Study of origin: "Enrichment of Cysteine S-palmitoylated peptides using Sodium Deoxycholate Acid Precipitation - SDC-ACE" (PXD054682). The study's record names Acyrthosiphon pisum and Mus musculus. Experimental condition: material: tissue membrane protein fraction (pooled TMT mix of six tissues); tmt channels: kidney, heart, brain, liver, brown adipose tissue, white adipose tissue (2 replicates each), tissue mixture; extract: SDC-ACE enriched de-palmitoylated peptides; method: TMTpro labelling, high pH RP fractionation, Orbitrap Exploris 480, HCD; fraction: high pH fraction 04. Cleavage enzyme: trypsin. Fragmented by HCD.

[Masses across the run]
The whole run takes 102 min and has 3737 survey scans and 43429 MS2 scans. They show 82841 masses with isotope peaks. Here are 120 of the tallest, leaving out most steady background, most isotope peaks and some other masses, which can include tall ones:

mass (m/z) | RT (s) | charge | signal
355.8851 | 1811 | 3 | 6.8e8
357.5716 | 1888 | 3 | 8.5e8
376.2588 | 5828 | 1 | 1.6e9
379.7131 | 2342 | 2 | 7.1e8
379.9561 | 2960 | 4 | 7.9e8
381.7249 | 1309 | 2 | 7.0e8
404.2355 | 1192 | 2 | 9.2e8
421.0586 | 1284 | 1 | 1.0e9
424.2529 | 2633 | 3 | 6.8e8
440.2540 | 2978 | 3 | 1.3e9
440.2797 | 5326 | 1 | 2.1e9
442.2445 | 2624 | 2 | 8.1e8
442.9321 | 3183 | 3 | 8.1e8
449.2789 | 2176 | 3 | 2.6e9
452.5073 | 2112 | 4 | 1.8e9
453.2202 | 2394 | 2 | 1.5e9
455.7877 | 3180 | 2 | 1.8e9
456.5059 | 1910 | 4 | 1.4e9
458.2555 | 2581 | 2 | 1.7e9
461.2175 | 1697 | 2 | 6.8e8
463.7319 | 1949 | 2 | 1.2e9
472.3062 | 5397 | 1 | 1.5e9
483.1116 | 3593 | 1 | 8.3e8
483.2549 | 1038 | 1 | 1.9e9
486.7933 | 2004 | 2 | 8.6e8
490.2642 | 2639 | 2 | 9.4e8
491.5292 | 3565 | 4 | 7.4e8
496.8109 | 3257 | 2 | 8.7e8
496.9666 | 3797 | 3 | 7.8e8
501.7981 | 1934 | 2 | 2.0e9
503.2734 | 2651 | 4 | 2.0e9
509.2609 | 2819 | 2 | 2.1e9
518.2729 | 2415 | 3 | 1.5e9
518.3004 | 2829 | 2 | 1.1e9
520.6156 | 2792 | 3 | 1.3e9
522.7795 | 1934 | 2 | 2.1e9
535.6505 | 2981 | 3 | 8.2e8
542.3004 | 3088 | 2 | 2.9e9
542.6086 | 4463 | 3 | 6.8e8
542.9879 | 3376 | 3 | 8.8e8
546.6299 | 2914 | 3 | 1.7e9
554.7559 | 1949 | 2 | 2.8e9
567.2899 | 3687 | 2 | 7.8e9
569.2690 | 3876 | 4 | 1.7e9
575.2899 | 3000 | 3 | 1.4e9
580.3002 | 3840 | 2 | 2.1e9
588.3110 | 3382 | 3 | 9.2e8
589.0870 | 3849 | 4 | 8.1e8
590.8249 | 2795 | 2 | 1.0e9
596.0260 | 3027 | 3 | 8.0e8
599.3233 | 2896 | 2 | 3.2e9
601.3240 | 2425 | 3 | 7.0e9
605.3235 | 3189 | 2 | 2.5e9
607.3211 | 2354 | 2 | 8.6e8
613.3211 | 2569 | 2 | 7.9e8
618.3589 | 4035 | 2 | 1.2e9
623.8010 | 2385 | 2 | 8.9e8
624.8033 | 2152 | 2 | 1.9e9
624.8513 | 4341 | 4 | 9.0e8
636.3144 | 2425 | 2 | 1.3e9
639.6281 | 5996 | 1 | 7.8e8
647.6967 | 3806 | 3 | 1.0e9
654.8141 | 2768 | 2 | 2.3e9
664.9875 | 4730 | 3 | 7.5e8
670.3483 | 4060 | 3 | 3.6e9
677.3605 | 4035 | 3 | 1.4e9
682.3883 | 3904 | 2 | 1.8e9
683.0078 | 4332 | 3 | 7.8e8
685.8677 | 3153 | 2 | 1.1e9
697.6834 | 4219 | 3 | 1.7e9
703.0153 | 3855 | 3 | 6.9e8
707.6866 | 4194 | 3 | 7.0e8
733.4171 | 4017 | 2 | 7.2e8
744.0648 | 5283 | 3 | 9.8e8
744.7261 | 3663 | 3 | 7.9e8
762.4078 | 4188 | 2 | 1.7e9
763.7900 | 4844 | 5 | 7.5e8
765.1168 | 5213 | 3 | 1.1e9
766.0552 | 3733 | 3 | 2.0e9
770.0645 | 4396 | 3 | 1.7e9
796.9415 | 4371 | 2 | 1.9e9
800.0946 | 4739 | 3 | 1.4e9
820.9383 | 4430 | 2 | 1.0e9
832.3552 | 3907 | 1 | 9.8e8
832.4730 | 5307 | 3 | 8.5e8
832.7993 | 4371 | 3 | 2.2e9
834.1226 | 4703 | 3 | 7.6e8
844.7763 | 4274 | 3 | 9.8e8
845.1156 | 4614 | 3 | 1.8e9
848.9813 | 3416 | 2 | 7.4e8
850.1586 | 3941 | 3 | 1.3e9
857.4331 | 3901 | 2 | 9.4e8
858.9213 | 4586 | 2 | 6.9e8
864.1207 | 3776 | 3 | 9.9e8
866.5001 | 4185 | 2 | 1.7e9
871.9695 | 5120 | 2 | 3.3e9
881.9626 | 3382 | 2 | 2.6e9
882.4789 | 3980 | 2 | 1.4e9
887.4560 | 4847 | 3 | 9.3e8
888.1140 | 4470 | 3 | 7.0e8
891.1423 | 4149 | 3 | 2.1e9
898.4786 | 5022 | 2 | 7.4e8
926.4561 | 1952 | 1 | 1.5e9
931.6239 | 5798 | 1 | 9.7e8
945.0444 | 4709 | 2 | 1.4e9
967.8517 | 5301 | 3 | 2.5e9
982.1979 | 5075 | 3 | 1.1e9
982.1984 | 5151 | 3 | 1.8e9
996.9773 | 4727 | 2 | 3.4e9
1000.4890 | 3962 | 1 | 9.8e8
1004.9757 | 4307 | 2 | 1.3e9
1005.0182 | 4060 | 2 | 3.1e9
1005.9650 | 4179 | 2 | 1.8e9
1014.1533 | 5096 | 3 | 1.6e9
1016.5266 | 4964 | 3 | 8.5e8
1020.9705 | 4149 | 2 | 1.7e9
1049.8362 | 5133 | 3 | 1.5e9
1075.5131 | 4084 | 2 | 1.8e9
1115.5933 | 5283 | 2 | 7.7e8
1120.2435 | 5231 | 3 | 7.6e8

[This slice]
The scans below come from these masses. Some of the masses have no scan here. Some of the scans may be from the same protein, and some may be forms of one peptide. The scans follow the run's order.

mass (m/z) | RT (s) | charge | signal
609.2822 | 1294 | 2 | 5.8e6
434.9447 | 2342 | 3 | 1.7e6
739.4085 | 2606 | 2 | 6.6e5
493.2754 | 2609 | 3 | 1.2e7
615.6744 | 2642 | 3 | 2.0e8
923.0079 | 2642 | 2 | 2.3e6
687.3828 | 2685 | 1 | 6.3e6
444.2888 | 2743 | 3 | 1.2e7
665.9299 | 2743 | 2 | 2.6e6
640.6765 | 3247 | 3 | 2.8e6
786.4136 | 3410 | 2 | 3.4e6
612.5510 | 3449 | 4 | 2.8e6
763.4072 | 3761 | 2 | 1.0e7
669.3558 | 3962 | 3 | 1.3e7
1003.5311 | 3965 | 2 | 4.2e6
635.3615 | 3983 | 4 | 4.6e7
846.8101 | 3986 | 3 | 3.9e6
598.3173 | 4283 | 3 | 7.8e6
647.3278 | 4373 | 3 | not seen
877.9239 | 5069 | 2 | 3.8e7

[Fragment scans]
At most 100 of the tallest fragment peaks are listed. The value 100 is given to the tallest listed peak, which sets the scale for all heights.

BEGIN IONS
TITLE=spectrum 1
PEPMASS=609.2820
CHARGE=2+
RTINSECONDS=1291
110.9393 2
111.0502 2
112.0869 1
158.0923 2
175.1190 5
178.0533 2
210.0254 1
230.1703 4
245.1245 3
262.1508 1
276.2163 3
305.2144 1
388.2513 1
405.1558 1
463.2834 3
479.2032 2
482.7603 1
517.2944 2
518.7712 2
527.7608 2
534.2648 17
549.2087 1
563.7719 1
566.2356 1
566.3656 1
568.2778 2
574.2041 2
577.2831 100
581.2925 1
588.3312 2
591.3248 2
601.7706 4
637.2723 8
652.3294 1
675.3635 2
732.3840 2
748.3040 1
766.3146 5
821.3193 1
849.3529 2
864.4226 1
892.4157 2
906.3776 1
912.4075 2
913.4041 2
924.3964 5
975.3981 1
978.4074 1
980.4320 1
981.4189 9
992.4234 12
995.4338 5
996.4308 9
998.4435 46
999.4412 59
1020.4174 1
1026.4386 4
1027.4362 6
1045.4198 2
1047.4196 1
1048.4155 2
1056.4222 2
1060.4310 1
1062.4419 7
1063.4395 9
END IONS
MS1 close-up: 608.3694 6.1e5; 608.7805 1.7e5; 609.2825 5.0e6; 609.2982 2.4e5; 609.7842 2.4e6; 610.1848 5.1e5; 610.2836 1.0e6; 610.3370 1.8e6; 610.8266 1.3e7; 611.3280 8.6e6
Fragment ions:
m/z 175.12: y1 +R
m/z 262.15: y2 +S
m/z 479.20: y4 +GC(cam)
m/z 566.24: y5 +S
m/z 637.27: y6 +A
m/z 766.31: y7 +E
m/z 581.29: b2 +(tmtpro)-M(ox)E
m/z 652.33: b3 +A
m/z 158.09: y1-NH3
m/z 245.12: y2-NH3
m/z 405.16: y3-NH3
m/z 549.21: y5-NH3
m/z 748.30: y7-H2O
m/z 517.29: b2-CH4SO
m/z 588.33: b3-CH4SO
m/z 675.36: b4-CH4SO
m/z 732.38: b5-CH4SO
m/z 892.42: b6-CH4SO
m/z 577.28: parent-CH4SO++
m/z 112.09: imm. R-NH3
m/z 305.21: cleaved tag
Sequence: (tmtpro)-M(ox)EASGC(cam)SR (prob. 0.90)

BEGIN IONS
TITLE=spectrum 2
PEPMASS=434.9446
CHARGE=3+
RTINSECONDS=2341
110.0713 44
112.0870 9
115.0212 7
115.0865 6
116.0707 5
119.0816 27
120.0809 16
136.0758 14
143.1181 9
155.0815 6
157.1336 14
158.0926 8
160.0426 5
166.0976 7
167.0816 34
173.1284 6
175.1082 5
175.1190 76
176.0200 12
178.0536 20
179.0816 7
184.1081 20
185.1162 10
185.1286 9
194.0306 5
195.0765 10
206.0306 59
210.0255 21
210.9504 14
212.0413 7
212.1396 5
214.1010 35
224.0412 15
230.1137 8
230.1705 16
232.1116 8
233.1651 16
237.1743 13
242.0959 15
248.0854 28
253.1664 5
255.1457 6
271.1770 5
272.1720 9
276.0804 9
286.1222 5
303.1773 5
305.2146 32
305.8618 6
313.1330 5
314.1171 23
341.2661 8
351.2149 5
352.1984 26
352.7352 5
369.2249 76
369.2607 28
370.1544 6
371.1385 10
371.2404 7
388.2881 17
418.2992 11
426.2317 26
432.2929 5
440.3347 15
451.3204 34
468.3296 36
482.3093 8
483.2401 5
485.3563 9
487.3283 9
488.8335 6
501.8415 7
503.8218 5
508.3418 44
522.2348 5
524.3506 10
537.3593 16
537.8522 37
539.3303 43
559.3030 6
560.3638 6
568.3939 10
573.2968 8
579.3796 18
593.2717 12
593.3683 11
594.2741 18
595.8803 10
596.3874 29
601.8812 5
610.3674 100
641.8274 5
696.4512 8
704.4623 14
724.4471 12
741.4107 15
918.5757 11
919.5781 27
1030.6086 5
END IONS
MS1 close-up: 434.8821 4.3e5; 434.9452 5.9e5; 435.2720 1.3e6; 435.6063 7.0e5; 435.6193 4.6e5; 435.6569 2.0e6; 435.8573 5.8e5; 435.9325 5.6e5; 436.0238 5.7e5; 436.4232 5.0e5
Fragment ions:
m/z 451.32: y1 +K(tmtpro)
m/z 508.34: y2 +G
m/z 579.38: y3 +A
m/z 369.26: b3 +RLV
m/z 468.33: b4 +V
m/z 596.39: b5 +Q
m/z 724.45: b6 +Q
m/z 253.17: b2-NH3
m/z 341.27: a3
m/z 440.33: a4
m/z 568.39: a5
m/z 696.45: a6
m/z 112.09: imm. R-NH3
m/z 305.21: cleaved tag
Sequence: RLVVQQAGK(tmtpro) (prob. 0.90)

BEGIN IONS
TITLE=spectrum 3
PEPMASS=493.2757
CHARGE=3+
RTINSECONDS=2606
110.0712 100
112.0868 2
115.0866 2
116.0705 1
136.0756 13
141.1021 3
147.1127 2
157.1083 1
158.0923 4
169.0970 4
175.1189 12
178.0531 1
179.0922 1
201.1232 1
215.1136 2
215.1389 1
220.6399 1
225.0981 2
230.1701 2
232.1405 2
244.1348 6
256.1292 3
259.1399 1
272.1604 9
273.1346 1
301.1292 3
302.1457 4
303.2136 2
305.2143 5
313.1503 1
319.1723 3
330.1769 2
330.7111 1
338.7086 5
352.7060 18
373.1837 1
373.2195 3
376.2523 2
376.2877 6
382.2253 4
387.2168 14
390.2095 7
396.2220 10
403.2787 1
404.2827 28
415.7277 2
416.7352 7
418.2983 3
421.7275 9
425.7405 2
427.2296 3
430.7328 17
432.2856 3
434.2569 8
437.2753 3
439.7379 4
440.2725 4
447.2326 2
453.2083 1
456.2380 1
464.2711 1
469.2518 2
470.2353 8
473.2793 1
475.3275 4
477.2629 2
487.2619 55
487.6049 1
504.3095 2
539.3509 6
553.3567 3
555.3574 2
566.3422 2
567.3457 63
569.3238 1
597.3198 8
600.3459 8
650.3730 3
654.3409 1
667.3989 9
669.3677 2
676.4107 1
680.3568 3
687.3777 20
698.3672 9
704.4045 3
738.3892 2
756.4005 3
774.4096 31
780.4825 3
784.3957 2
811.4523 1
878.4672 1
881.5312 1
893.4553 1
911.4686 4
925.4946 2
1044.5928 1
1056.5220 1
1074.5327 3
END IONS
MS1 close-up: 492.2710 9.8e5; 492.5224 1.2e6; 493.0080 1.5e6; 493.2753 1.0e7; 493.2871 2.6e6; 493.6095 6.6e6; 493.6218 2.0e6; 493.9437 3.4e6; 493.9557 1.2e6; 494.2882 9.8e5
Fragment ions:
m/z 175.12: y1 +R
m/z 232.14: y2 +G
m/z 319.17: y3 +S
m/z 390.21: y4 +A
m/z 487.26: y5 +P
m/z 244.13: y5++
m/z 600.35: y6 +L
m/z 687.38: y7 +S
m/z 774.41: y8 +S
m/z 911.47: y9 +H
m/z 456.24: y9++
m/z 1074.53: y10 +Y
m/z 404.28: b1 +(tmtpro)-V
m/z 567.35: b2 +Y
m/z 704.40: b3 +H
m/z 352.71: b3++
m/z 396.22: b4++ +S
m/z 878.47: b5 +S
m/z 439.74: b5++
m/z 157.11: y1-H2O
m/z 158.09: y1-NH3
m/z 215.11: y2-NH3
m/z 302.15: y3-NH3
m/z 373.18: y4-NH3
m/z 469.25: y5-H2O
m/z 470.24: y5-NH3
m/z 669.37: y7-H2O
m/z 756.40: y8-H2O
m/z 893.46: y9-H2O
m/z 447.23: y9-H2O++
m/z 1056.52: y10-H2O
m/z 387.22: b4-H2O++
m/z 430.73: b5-H2O++
m/z 376.29: a1
m/z 539.35: a2
m/z 676.41: a3
m/z 141.10: internal-PA-CO
m/z 169.10: internal-PA
m/z 201.12: internal-SL
m/z 225.10: internal-HS
m/z 256.13: internal-PAS
m/z 273.13: internal-YH-CO
m/z 301.13: internal-YH
m/z 313.15: internal-PASG
m/z 110.07: imm. H
m/z 112.09: imm. R-NH3
m/z 136.08: imm. Y
m/z 305.21: cleaved tag
Sequence: (tmtpro)-VYHSSLPASGR (prob. 0.99)

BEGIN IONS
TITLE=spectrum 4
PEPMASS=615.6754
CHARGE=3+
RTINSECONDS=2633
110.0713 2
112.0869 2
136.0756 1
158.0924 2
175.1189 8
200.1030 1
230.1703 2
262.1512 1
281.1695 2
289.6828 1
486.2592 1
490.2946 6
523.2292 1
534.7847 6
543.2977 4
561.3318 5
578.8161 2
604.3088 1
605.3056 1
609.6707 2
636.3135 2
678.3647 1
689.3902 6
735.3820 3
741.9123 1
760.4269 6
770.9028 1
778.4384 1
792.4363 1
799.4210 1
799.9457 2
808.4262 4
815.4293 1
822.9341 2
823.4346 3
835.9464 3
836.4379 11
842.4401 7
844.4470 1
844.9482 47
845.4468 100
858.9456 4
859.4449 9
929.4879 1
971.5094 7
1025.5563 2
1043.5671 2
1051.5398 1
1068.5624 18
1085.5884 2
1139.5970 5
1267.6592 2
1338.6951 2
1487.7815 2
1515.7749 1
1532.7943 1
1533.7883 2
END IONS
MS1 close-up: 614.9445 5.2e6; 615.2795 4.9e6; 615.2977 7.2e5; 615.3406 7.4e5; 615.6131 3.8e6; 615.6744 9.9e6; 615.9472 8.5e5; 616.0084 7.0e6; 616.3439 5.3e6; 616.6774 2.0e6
Fragment ions:
m/z 175.12: y1 +R
m/z 262.15: y2 +S
m/z 523.23: y4 +C(cam)T
m/z 636.31: y5 +I
m/z 735.38: y6 +V
m/z 1085.59: y9 +PPR
m/z 543.30: y9++
m/z 578.82: y10++ +A
m/z 678.36: y12++ +AQ
m/z 490.29: b2 +(tmtpro)-GQ
m/z 561.33: b3 +A
m/z 689.39: b4 +Q
m/z 760.43: b5 +A
m/z 741.91: b11++
m/z 792.44: b12++ +T
m/z 835.95: b13++ +S
m/z 158.09: y1-NH3
m/z 971.51: y8-NH3
m/z 486.26: y8-NH3++
m/z 1068.56: y9-NH3
m/z 534.78: y9-NH3++
m/z 1139.60: y10-NH3
m/z 1267.66: y11-NH3
m/z 1338.70: y12-NH3
m/z 609.67: parent-H2O+++
m/z 112.09: imm. R-NH3
Sequence: (tmtpro)-GQAQAPPRVIC(cam)TSR (prob. 0.99)

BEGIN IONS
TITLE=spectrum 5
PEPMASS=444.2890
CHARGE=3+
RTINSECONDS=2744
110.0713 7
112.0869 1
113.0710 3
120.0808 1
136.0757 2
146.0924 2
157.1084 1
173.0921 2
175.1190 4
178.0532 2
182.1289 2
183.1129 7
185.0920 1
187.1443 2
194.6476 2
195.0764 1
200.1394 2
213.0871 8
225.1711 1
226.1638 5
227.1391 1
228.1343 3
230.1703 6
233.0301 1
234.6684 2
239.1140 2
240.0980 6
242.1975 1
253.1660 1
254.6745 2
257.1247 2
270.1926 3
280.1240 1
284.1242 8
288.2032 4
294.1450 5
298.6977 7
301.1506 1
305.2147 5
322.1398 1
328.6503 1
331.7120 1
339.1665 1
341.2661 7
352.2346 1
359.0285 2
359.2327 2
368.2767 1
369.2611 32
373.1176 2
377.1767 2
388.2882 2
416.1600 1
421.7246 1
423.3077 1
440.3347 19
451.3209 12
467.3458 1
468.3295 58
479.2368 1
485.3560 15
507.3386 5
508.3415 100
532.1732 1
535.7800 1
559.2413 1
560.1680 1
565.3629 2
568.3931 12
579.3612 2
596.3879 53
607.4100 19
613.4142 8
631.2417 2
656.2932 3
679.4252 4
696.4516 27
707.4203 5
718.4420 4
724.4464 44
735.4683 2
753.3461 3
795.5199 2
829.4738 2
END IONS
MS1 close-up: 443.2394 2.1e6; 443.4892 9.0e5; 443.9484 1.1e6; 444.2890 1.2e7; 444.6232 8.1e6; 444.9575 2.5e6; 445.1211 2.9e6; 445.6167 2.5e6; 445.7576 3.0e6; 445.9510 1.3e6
Fragment ions:
m/z 451.32: y1 +K(tmtpro)
m/z 226.16: y1++
m/z 508.34: y2 +G
m/z 254.67: y2++
m/z 607.41: y3 +V
m/z 735.47: y4 +Q
m/z 270.19: b2 +RL
m/z 369.26: b3 +V
m/z 468.33: b4 +V
m/z 234.67: b4++
m/z 596.39: b5 +Q
m/z 298.70: b5++
m/z 724.45: b6 +Q
m/z 718.44: y4-NH3
m/z 253.17: b2-NH3
m/z 352.23: b3-NH3
m/z 579.36: b5-NH3
m/z 707.42: b6-NH3
m/z 242.20: a2
m/z 341.27: a3
m/z 440.33: a4
m/z 568.39: a5
m/z 696.45: a6
m/z 200.14: internal-VQ-CO
m/z 228.13: internal-VQ
m/z 257.12: internal-QQ
m/z 112.09: imm. R-NH3
m/z 305.21: cleaved tag
Sequence: RLVVQQVGK(tmtpro) (prob. 0.99)

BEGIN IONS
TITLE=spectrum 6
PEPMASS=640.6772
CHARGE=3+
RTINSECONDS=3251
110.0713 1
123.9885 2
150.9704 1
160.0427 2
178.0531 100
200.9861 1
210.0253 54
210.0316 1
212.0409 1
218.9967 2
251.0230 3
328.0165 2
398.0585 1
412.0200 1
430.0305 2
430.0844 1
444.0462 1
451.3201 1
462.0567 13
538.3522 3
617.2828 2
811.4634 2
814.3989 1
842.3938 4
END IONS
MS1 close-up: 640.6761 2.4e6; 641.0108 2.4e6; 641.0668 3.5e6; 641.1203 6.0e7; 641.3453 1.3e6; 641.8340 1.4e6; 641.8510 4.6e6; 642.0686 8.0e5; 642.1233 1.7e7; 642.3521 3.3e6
Fragment ions:
m/z 451.32: y1 +K(tmtpro)
m/z 538.35: y2 +S
m/z 811.46: y4 +SW
m/z 617.28: b6
m/z 842.39: b8 +PQ
m/z 814.40: a8
Sequence: C(cam)RVGGSPQPAVSWSK(tmtpro) (prob. 0.85)

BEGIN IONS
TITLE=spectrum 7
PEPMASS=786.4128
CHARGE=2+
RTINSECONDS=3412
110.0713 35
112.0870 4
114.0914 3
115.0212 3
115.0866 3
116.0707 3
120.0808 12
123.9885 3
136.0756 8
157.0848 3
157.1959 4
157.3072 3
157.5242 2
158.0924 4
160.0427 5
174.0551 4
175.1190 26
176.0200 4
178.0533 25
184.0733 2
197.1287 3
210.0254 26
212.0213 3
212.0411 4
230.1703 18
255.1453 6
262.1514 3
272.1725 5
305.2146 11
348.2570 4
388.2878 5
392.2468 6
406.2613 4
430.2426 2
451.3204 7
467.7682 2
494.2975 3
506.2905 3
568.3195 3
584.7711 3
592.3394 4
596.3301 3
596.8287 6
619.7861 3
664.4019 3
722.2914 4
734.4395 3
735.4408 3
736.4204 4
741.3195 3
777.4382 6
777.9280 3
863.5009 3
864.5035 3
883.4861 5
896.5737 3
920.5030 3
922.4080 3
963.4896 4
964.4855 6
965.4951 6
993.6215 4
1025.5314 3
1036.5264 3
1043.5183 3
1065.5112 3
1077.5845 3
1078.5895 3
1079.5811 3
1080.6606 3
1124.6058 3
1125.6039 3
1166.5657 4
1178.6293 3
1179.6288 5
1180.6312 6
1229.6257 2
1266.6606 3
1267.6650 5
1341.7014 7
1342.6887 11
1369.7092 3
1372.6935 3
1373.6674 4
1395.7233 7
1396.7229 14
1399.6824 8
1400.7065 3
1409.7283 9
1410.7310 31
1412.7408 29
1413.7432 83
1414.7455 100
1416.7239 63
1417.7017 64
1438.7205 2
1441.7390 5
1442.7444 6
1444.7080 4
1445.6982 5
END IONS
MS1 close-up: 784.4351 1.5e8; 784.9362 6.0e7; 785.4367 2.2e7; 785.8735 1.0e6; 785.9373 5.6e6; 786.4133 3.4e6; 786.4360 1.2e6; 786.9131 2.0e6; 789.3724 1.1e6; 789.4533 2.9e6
Fragment ions:
m/z 175.12: y1 +R
m/z 272.17: y2 +P
m/z 430.24: y4 +SA
m/z 964.49: y8
m/z 1065.51: y9 +T
m/z 1166.57: y10 +T
m/z 406.26: b1 +(tmtpro)-T
m/z 736.42: b4 +TTQ
m/z 883.49: b5 +F
m/z 1043.52: b6 +C(cam)
m/z 1229.63: b8 +VS
m/z 158.09: y1-NH3
m/z 255.15: y2-NH3
m/z 112.09: imm. R-NH3
m/z 120.08: imm. F
m/z 305.21: cleaved tag
m/z 965.50: y8 iso1
Sequence: (tmtpro)-TTTQFC(cam)VSAPR (prob. 0.90)

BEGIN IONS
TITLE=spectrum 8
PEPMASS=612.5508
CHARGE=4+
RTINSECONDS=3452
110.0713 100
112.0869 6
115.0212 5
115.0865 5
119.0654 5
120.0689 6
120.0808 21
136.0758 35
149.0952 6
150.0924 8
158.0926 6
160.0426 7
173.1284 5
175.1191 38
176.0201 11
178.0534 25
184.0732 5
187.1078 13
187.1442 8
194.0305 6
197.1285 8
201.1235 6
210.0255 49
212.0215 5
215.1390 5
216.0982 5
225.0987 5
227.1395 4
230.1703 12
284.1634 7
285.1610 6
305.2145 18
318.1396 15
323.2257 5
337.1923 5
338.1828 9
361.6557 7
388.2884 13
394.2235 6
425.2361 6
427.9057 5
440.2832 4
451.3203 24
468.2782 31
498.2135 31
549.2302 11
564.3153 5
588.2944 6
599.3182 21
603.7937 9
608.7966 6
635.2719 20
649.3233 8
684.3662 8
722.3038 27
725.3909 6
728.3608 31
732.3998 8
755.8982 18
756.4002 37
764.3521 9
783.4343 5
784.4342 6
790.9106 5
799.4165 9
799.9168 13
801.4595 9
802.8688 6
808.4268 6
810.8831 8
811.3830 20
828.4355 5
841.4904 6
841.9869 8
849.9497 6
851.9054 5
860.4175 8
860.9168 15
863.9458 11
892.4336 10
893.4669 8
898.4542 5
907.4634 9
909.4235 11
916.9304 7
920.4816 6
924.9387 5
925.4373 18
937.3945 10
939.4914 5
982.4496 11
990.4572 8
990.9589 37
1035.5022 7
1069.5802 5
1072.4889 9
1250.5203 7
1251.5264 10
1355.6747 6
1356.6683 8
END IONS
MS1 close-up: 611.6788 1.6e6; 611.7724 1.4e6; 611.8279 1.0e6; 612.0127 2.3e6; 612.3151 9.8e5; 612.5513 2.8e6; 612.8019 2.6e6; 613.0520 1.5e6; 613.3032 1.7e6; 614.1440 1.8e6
Fragment ions:
m/z 175.12: y1 +R
m/z 338.18: y2 +Y
m/z 498.21: y3 +C(cam)
m/z 635.27: y4 +H
m/z 318.14: y4++
m/z 722.30: y5 +S
m/z 361.66: y5++
m/z 937.39: y7 +SQ
m/z 1250.52: y10 +PTD
m/z 810.88: y13++ +TLR
m/z 860.42: y14++ +V
m/z 924.94: y15++ +E
m/z 990.46: y16++ +M
m/z 468.28: b1 +(tmtpro)-Y
m/z 599.32: b2 +M
m/z 728.36: b3 +E
m/z 755.90: b10++
m/z 799.42: b11++ +S
m/z 158.09: y1-NH3
m/z 851.91: y14-NH3++
m/z 898.45: b13-NH3++
m/z 440.28: a1
m/z 110.07: imm. H
m/z 112.09: imm. R-NH3
m/z 136.08: imm. Y
m/z 305.21: cleaved tag
m/z 799.92: b11++ iso1
m/z 860.92: y14++ iso1
m/z 1251.53: y10 iso1
Sequence: (tmtpro)-YMEVTLRPTDSQSHC(cam)YR (prob. 0.99)

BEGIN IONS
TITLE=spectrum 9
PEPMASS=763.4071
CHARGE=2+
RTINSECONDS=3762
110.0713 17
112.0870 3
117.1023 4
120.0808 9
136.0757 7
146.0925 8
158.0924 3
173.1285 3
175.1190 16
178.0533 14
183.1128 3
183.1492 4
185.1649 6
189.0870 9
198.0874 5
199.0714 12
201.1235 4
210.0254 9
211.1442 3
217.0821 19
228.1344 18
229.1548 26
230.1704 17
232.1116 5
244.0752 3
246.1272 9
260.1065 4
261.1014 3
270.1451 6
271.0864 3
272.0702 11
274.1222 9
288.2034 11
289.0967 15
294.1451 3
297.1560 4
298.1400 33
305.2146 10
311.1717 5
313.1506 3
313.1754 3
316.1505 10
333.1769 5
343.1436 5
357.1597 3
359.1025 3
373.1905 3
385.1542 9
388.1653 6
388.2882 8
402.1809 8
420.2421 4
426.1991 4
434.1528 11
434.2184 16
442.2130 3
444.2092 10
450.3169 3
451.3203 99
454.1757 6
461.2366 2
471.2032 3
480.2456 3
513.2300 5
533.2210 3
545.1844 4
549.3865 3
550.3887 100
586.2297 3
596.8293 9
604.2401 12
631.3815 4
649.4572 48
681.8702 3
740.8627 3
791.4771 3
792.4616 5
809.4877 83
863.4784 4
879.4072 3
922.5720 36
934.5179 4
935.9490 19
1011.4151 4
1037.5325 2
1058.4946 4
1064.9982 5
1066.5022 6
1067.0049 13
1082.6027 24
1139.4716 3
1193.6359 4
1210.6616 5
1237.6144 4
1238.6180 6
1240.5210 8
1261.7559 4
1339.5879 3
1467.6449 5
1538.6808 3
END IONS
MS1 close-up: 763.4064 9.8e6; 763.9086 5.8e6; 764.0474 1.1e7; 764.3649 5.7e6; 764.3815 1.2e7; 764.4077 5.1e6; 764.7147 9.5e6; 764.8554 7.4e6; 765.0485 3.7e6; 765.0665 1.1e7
Fragment ions:
m/z 451.32: y1 +K(tmtpro)
m/z 550.39: y2 +V
m/z 649.46: y3 +V
m/z 809.49: y4 +C(cam)
m/z 922.57: y5 +L
m/z 1082.60: y6 +C(cam)
m/z 1210.66: y7 +Q
m/z 217.08: b2 +DT
m/z 316.15: b3 +V
m/z 444.21: b4 +Q
m/z 604.24: b5 +C(cam)
m/z 791.48: y4-H2O
m/z 792.46: y4-NH3
m/z 1193.64: y7-NH3
m/z 199.07: b2-H2O
m/z 298.14: b3-H2O
m/z 426.20: b4-H2O
m/z 586.23: b5-H2O
m/z 189.09: a2
m/z 173.13: internal-TV-CO
m/z 183.11: internal-TV-H2O
m/z 201.12: internal-TV
m/z 228.13: internal-VQ
m/z 232.11: internal-C(cam)V-CO
m/z 246.13: internal-C(cam)L-CO
m/z 260.11: internal-C(cam)V
m/z 261.10: internal-QC(cam)-CO
m/z 274.12: internal-C(cam)L
m/z 289.10: internal-QC(cam)
m/z 373.19: internal-LC(cam)V
m/z 388.17: internal-VQC(cam)
m/z 402.18: internal-QC(cam)L
m/z 434.15: internal-C(cam)LC(cam)
m/z 533.22: internal-C(cam)LC(cam)V
m/z 305.21: cleaved tag
Sequence: DTVQC(cam)LC(cam)VVK(tmtpro) (prob. 0.99)

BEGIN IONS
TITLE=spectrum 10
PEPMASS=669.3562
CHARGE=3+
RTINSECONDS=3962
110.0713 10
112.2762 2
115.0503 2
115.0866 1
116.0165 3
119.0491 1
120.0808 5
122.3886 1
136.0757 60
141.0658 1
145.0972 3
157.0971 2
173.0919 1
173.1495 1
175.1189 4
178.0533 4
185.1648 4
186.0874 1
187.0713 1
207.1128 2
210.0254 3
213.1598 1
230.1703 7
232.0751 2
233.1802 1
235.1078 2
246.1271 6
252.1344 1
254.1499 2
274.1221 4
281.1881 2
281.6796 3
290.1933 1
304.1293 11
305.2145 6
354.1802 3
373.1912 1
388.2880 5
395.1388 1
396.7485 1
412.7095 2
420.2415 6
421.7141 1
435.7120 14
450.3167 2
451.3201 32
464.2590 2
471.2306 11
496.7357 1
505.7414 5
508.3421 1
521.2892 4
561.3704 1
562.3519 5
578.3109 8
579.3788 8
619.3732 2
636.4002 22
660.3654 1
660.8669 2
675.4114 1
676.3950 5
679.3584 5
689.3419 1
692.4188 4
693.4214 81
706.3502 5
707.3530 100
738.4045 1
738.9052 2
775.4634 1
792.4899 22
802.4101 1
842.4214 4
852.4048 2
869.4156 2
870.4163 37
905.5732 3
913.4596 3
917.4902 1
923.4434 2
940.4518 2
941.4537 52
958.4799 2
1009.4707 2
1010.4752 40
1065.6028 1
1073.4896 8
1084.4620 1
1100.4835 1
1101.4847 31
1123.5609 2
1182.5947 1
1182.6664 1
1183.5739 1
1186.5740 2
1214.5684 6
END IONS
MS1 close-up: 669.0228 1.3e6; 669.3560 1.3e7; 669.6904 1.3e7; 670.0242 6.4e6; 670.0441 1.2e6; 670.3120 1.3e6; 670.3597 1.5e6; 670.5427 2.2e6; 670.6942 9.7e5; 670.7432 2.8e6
Fragment ions:
m/z 451.32: y1 +K(tmtpro)
m/z 579.38: y2 +Q
m/z 290.19: y2++
m/z 636.40: y3 +G
m/z 693.42: y4 +G
m/z 792.49: y5 +V
m/z 396.75: y5++
m/z 905.57: y6 +L
m/z 1065.60: y7 +C(cam)
m/z 420.24: b1 +(tmtpro)-D
m/z 521.29: b2 +T
m/z 578.31: b3 +G
m/z 707.35: b4 +E
m/z 870.42: b5 +Y
m/z 941.45: b6 +A
m/z 1101.48: b7 +C(cam)
m/z 1214.57: b8 +L
m/z 561.37: y2-H2O
m/z 562.35: y2-NH3
m/z 281.68: y2-NH3++
m/z 619.37: y3-NH3
m/z 675.41: y4-H2O
m/z 676.40: y4-NH3
m/z 775.46: y5-NH3
m/z 689.34: b4-H2O
m/z 852.40: b5-H2O
m/z 923.44: b6-H2O
m/z 679.36: a4
m/z 842.42: a5
m/z 913.46: a6
m/z 1073.49: a7
m/z 1186.57: a8
m/z 115.05: internal-GG
m/z 157.10: internal-VG
m/z 185.16: internal-LV-CO
m/z 186.09: internal-GQ
m/z 187.07: internal-GE
m/z 207.11: internal-YA-CO
m/z 213.16: internal-LV
m/z 232.08: internal-AC(cam)
m/z 235.11: internal-YA
m/z 246.13: internal-C(cam)L-CO
m/z 274.12: internal-C(cam)L
m/z 373.19: internal-C(cam)LV
m/z 395.14: internal-YAC(cam)
m/z 136.08: imm. Y
m/z 305.21: cleaved tag
Sequence: (tmtpro)-DTGEYAC(cam)LVGGQK(tmtpro) (prob. 0.99)

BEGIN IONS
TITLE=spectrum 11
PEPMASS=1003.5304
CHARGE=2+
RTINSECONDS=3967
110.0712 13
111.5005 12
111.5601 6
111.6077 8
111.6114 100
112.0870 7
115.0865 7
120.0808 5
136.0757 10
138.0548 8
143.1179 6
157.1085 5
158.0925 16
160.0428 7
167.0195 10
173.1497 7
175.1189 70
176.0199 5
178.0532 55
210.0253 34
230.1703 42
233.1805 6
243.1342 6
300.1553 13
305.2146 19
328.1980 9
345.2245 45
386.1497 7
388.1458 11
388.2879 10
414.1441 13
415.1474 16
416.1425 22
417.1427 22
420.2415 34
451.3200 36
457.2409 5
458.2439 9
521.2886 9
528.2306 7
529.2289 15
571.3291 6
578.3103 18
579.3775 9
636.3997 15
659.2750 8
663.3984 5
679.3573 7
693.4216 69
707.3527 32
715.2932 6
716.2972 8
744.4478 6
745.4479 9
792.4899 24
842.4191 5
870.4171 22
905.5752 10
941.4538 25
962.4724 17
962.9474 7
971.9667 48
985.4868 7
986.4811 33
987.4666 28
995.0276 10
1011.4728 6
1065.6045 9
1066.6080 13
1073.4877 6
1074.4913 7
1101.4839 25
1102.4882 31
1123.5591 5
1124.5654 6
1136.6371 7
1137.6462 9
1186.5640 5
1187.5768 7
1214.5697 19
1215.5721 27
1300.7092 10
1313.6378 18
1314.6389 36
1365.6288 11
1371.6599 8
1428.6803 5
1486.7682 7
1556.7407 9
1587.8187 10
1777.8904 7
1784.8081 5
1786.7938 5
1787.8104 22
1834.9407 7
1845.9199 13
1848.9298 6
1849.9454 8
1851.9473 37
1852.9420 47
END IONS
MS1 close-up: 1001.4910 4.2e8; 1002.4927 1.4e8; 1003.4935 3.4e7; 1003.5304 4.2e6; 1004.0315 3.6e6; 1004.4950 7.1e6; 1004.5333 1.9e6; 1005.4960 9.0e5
Same neutral mass as scan 10, in a different charge state and at about the same time. Recurring here: scan 10's b8, y1, y2, y3, y4, y5, y6 and y7.
Fragment ions:
m/z 451.32: y1 +K(tmtpro)
m/z 579.38: y2 +Q
m/z 636.40: y3 +G
m/z 693.42: y4 +G
m/z 792.49: y5 +V
m/z 905.58: y6 +L
m/z 1065.60: y7 +C(cam)
m/z 1136.64: y8 +A
m/z 420.24: b1 +(tmtpro)-D
m/z 521.29: b2 +T
m/z 578.31: b3 +G
m/z 707.35: b4 +E
m/z 870.42: b5 +Y
m/z 941.45: b6 +A
m/z 1101.48: b7 +C(cam)
m/z 1214.57: b8 +L
m/z 1313.64: b9 +V
m/z 679.36: a4
m/z 842.42: a5
m/z 1073.49: a7
m/z 136.08: imm. Y
m/z 305.21: cleaved tag
m/z 1074.49: a7 iso1
m/z 1102.49: b7 iso1
m/z 1137.65: y8 iso1
m/z 1215.57: b8 iso1
Sequence: (tmtpro)-DTGEYAC(cam)LVGGQK(tmtpro) (prob. 0.99)

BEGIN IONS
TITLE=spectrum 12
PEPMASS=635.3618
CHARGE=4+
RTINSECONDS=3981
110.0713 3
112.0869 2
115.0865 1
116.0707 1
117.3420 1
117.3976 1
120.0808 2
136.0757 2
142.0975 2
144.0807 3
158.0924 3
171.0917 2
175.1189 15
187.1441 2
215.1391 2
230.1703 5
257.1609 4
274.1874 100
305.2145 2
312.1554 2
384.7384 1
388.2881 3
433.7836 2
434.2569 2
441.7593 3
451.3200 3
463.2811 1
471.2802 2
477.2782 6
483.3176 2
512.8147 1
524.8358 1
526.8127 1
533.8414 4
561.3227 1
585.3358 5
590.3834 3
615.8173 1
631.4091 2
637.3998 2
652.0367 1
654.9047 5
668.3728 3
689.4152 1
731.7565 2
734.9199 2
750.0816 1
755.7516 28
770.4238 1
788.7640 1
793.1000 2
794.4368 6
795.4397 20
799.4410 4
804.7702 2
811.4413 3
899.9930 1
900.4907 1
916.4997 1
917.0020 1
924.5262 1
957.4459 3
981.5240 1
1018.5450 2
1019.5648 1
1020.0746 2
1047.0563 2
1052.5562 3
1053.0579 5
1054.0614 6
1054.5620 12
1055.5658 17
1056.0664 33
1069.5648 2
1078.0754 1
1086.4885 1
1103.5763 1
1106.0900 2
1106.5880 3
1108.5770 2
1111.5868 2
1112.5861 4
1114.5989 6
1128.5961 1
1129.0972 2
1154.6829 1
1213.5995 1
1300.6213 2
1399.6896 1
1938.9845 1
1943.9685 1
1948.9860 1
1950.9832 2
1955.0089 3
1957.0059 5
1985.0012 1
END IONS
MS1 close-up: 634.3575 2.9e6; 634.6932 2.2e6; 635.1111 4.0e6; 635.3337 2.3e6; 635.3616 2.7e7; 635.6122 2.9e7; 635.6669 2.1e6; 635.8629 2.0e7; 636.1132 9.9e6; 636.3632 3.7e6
Fragment ions:
m/z 175.12: y1 +R
m/z 274.19: y2 +V
m/z 585.34: y5 +PVD
m/z 471.28: y8++ +LSR
m/z 615.82: y10++ +C(cam)E
m/z 434.26: b1 +(tmtpro)-E
m/z 433.78: b2++ +K(tmtpro)
m/z 483.32: b3++ +V
m/z 533.84: b4++ +T
m/z 590.38: b5++ +L
m/z 654.90: b6++ +E
m/z 734.92: b7++ +C(cam)
m/z 799.44: b8++ +E
m/z 652.04: b11+++ +LSR
m/z 755.75: b14+++ +PVD
m/z 158.09: y1-NH3
m/z 257.16: y2-NH3
m/z 811.44: y7-NH3
m/z 924.53: y8-NH3
m/z 1213.60: y10-NH3
m/z 524.84: b4-H2O++
m/z 187.14: internal-TL-CO
m/z 215.14: internal-TL
m/z 312.16: internal-PVD
m/z 112.09: imm. R-NH3
m/z 305.21: cleaved tag
Sequence: (tmtpro)-EK(tmtpro)VTLEC(cam)ELSRPVDVR (prob. 0.99)

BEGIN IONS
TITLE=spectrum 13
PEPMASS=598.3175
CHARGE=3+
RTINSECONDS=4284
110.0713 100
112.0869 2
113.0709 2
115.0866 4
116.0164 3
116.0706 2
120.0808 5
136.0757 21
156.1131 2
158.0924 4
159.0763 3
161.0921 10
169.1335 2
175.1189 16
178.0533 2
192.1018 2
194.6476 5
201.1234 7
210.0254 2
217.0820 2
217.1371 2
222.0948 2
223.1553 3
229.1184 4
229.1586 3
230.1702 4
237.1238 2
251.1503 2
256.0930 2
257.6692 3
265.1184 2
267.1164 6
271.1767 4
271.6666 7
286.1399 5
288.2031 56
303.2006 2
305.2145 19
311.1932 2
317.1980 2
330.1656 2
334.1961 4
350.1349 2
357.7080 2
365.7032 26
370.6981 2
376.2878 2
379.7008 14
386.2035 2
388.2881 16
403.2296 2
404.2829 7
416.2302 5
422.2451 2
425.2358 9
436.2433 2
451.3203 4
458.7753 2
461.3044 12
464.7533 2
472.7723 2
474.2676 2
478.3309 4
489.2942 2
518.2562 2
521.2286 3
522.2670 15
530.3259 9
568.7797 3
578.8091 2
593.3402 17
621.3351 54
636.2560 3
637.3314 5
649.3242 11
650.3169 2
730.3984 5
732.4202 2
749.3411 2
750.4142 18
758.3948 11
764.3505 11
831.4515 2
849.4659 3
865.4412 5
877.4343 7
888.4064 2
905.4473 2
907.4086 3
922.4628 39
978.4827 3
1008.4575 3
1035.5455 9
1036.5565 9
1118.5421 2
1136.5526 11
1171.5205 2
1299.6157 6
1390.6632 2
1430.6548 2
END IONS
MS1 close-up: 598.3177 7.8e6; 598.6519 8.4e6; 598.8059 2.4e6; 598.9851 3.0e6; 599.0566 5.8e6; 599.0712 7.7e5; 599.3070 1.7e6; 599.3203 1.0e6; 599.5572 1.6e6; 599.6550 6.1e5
Fragment ions:
m/z 175.12: y1 +R
m/z 288.20: y2 +L
m/z 403.23: y3 +D
m/z 474.27: y4 +A
m/z 637.33: y5 +Y
m/z 750.41: y6 +L
m/z 865.44: y7 +D
m/z 922.46: y8 +G
m/z 1035.55: y9 +I
m/z 404.28: b1 +(tmtpro)-V
m/z 461.30: b2 +G
m/z 621.34: b3 +C(cam)
m/z 758.39: b4 +H
m/z 379.70: b4++
m/z 436.24: b5++ +I
m/z 464.75: b6++ +G
m/z 522.27: b7++ +D
m/z 578.81: b8++ +L
m/z 158.09: y1-NH3
m/z 271.18: y2-NH3
m/z 386.20: y3-NH3
m/z 370.70: b4-H2O++
m/z 376.29: a1
m/z 593.34: a3
m/z 730.40: a4
m/z 201.12: internal-DL-CO
m/z 223.16: internal-HI-CO
m/z 229.12: internal-DL
m/z 251.15: internal-HI
m/z 286.14: internal-IGD
m/z 350.13: internal-YAD
m/z 110.07: imm. H
m/z 112.09: imm. R-NH3
m/z 136.08: imm. Y
m/z 305.21: cleaved tag
m/z 1036.56: y9 iso1
Sequence: (tmtpro)-VGC(cam)HIGDLYADLR (prob. 0.99)

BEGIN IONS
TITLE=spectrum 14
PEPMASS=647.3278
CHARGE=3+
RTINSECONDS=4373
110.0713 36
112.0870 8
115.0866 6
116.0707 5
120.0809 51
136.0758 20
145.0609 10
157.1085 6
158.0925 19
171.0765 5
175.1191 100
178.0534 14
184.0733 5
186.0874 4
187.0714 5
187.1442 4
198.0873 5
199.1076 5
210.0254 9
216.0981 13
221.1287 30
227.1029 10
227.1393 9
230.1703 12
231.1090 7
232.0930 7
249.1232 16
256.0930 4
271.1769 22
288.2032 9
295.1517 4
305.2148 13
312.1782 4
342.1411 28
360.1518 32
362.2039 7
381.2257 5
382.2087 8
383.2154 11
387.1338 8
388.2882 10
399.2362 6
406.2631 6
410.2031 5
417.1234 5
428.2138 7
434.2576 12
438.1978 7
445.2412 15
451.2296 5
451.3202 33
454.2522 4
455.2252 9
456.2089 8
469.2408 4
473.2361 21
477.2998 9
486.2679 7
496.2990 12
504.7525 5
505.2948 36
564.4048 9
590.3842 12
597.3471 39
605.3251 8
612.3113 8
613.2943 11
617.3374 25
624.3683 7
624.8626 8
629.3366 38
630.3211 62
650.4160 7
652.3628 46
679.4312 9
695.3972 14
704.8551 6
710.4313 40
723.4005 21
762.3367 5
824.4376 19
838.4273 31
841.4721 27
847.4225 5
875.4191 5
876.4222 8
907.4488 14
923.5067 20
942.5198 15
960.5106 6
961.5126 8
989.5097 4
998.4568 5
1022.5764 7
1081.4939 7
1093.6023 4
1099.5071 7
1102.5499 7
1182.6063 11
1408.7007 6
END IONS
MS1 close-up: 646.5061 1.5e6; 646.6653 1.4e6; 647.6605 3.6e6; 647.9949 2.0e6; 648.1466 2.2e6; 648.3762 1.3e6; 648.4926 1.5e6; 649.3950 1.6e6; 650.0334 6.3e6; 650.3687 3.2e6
Fragment ions:
m/z 175.12: y1 +R
m/z 312.18: y2 +H
m/z 383.22: y3 +A
m/z 496.30: y4 +I
m/z 597.35: y5 +T
m/z 710.43: y6 +L
m/z 841.47: y7 +M
m/z 942.52: y8 +T
m/z 1102.55: y9 +C(cam)
m/z 434.26: b1 +(tmtpro)-E
m/z 505.29: b2 +A
m/z 652.36: b3 +F
m/z 723.40: b4 +A
m/z 838.43: b5 +D
m/z 998.46: b6 +C(cam)
m/z 1099.51: b7 +T
m/z 157.11: y1-H2O
m/z 158.09: y1-NH3
m/z 295.15: y2-NH3
m/z 824.44: y7-NH3
m/z 1081.49: b7-H2O
m/z 406.26: a1
m/z 477.30: a2
m/z 624.37: a3
m/z 187.07: internal-AD
m/z 110.07: imm. H
m/z 112.09: imm. R-NH3
m/z 120.08: imm. F
m/z 305.21: cleaved tag
Sequence: (tmtpro)-EAFADC(cam)TMLTIAHR (prob. 0.99)

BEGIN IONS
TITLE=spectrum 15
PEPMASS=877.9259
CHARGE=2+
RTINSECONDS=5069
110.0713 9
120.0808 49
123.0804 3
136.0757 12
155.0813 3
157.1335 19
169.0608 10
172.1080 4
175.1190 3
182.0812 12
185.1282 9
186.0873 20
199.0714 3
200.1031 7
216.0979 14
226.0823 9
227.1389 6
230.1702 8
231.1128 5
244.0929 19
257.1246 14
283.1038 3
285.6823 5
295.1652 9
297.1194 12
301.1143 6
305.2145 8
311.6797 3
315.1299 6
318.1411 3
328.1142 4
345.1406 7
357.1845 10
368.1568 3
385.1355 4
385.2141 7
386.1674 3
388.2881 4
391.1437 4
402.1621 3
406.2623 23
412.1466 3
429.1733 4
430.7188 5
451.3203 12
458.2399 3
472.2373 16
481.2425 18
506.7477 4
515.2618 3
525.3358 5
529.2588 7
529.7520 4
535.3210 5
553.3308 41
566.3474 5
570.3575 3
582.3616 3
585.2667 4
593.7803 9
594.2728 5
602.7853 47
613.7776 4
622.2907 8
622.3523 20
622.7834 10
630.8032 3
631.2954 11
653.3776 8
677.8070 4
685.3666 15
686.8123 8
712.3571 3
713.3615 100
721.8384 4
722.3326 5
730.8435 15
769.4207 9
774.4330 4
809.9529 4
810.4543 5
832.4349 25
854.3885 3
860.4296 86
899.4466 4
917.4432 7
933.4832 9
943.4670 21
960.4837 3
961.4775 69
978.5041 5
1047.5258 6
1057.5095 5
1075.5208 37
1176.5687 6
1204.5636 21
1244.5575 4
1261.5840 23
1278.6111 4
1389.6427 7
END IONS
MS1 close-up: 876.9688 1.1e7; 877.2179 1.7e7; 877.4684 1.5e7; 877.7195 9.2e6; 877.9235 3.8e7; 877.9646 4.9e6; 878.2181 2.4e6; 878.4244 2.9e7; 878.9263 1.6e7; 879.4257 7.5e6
Fragment ions:
m/z 182.08: y1 +Y
m/z 295.17: y2 +L
m/z 406.26: b1 +(tmtpro)-T
m/z 553.33: b2 +F
m/z 713.36: b3 +C(cam)
m/z 860.43: b4 +F
m/z 961.48: b5 +T
m/z 1075.52: b6 +N
m/z 1204.56: b7 +E
m/z 1261.58: b8 +G
m/z 1389.64: b9 +Q
m/z 535.32: b2-H2O
m/z 943.47: b5-H2O
m/z 1057.51: b6-H2O
m/z 1244.56: b8-NH3
m/z 525.34: a2
m/z 685.37: a3
m/z 832.43: a4
m/z 933.48: a5
m/z 1047.53: a6
m/z 1176.57: a7
m/z 157.13: internal-AL-CO
m/z 172.11: internal-QA-CO
m/z 185.13: internal-AL
m/z 186.09: internal-GQ
m/z 200.10: internal-QA
m/z 216.10: internal-TN
m/z 226.08: internal-NE-H2O
m/z 244.09: internal-NE
m/z 257.12: internal-GQA
m/z 283.10: internal-NEG-H2O
m/z 297.12: internal-EGQ-H2O
m/z 301.11: internal-NEG
m/z 315.13: internal-EGQ
m/z 345.14: internal-TNE
m/z 386.17: internal-EGQA
m/z 402.16: internal-TNEG
m/z 429.17: internal-NEGQ
m/z 120.08: imm. F
m/z 136.08: imm. Y
m/z 305.21: cleaved tag
Sequence: (tmtpro)-TFC(cam)FTNEGQALY (prob. 0.99)

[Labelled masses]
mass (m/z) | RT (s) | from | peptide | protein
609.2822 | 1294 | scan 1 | (tmtpro)-M(ox)EASGC(cam)SR | Obscn
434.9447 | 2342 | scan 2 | RLVVQQAGK(tmtpro) | Obscn
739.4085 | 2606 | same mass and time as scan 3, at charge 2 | (tmtpro)-VYHSSLPASGR | Tapbp
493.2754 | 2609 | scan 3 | (tmtpro)-VYHSSLPASGR | Tapbp
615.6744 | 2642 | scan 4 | (tmtpro)-GQAQAPPRVIC(cam)TSR | Mag
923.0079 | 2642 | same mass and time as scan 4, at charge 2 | (tmtpro)-GQAQAPPRVIC(cam)TSR | Mag
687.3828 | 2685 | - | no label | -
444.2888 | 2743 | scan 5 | RLVVQQVGK(tmtpro) | Obscn
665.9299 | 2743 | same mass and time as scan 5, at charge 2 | RLVVQQVGK(tmtpro) | Obscn
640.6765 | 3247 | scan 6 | C(cam)RVGGSPQPAVSWSK(tmtpro) | Obscn
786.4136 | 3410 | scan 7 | (tmtpro)-TTTQFC(cam)VSAPR | Obscn
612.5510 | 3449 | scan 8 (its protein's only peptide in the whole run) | (tmtpro)-YMEVTLRPTDSQSHC(cam)YR | Pcdhgc5 (rests on one peptide)
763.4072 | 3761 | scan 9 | DTVQC(cam)LC(cam)VVK(tmtpro) | Mag
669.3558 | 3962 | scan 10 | (tmtpro)-DTGEYAC(cam)LVGGQK(tmtpro) | Obscn
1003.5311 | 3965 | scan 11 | (tmtpro)-DTGEYAC(cam)LVGGQK(tmtpro) | Obscn
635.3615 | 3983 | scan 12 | (tmtpro)-EK(tmtpro)VTLEC(cam)ELSRPVDVR | Obscn
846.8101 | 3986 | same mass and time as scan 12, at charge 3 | (tmtpro)-EK(tmtpro)VTLEC(cam)ELSRPVDVR | Obscn
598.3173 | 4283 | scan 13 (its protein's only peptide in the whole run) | (tmtpro)-VGC(cam)HIGDLYADLR | Sptbn4 (rests on one peptide)
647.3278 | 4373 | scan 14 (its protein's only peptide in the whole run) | (tmtpro)-EAFADC(cam)TMLTIAHR | Abcc5 (rests on one peptide)
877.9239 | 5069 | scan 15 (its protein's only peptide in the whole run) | (tmtpro)-TFC(cam)FTNEGQALY | Stxbp5l (rests on one peptide)

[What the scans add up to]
- Scans 1, 2, 5, 6, 7, 10, 11 and 12: 7 peptides of Obscurin (Obscn, A2AAJ9). These scans cover residues 130-144, 497-507, 911-927, 2023-2031, 2614-2629 and 5080-5092 of its 8886 residues.
- Scans 4 and 9: 2 peptides of Myelin-associated glycoprotein (Mag, P20917). These scans cover residues 426-435 and 478-491 of its 627 residues.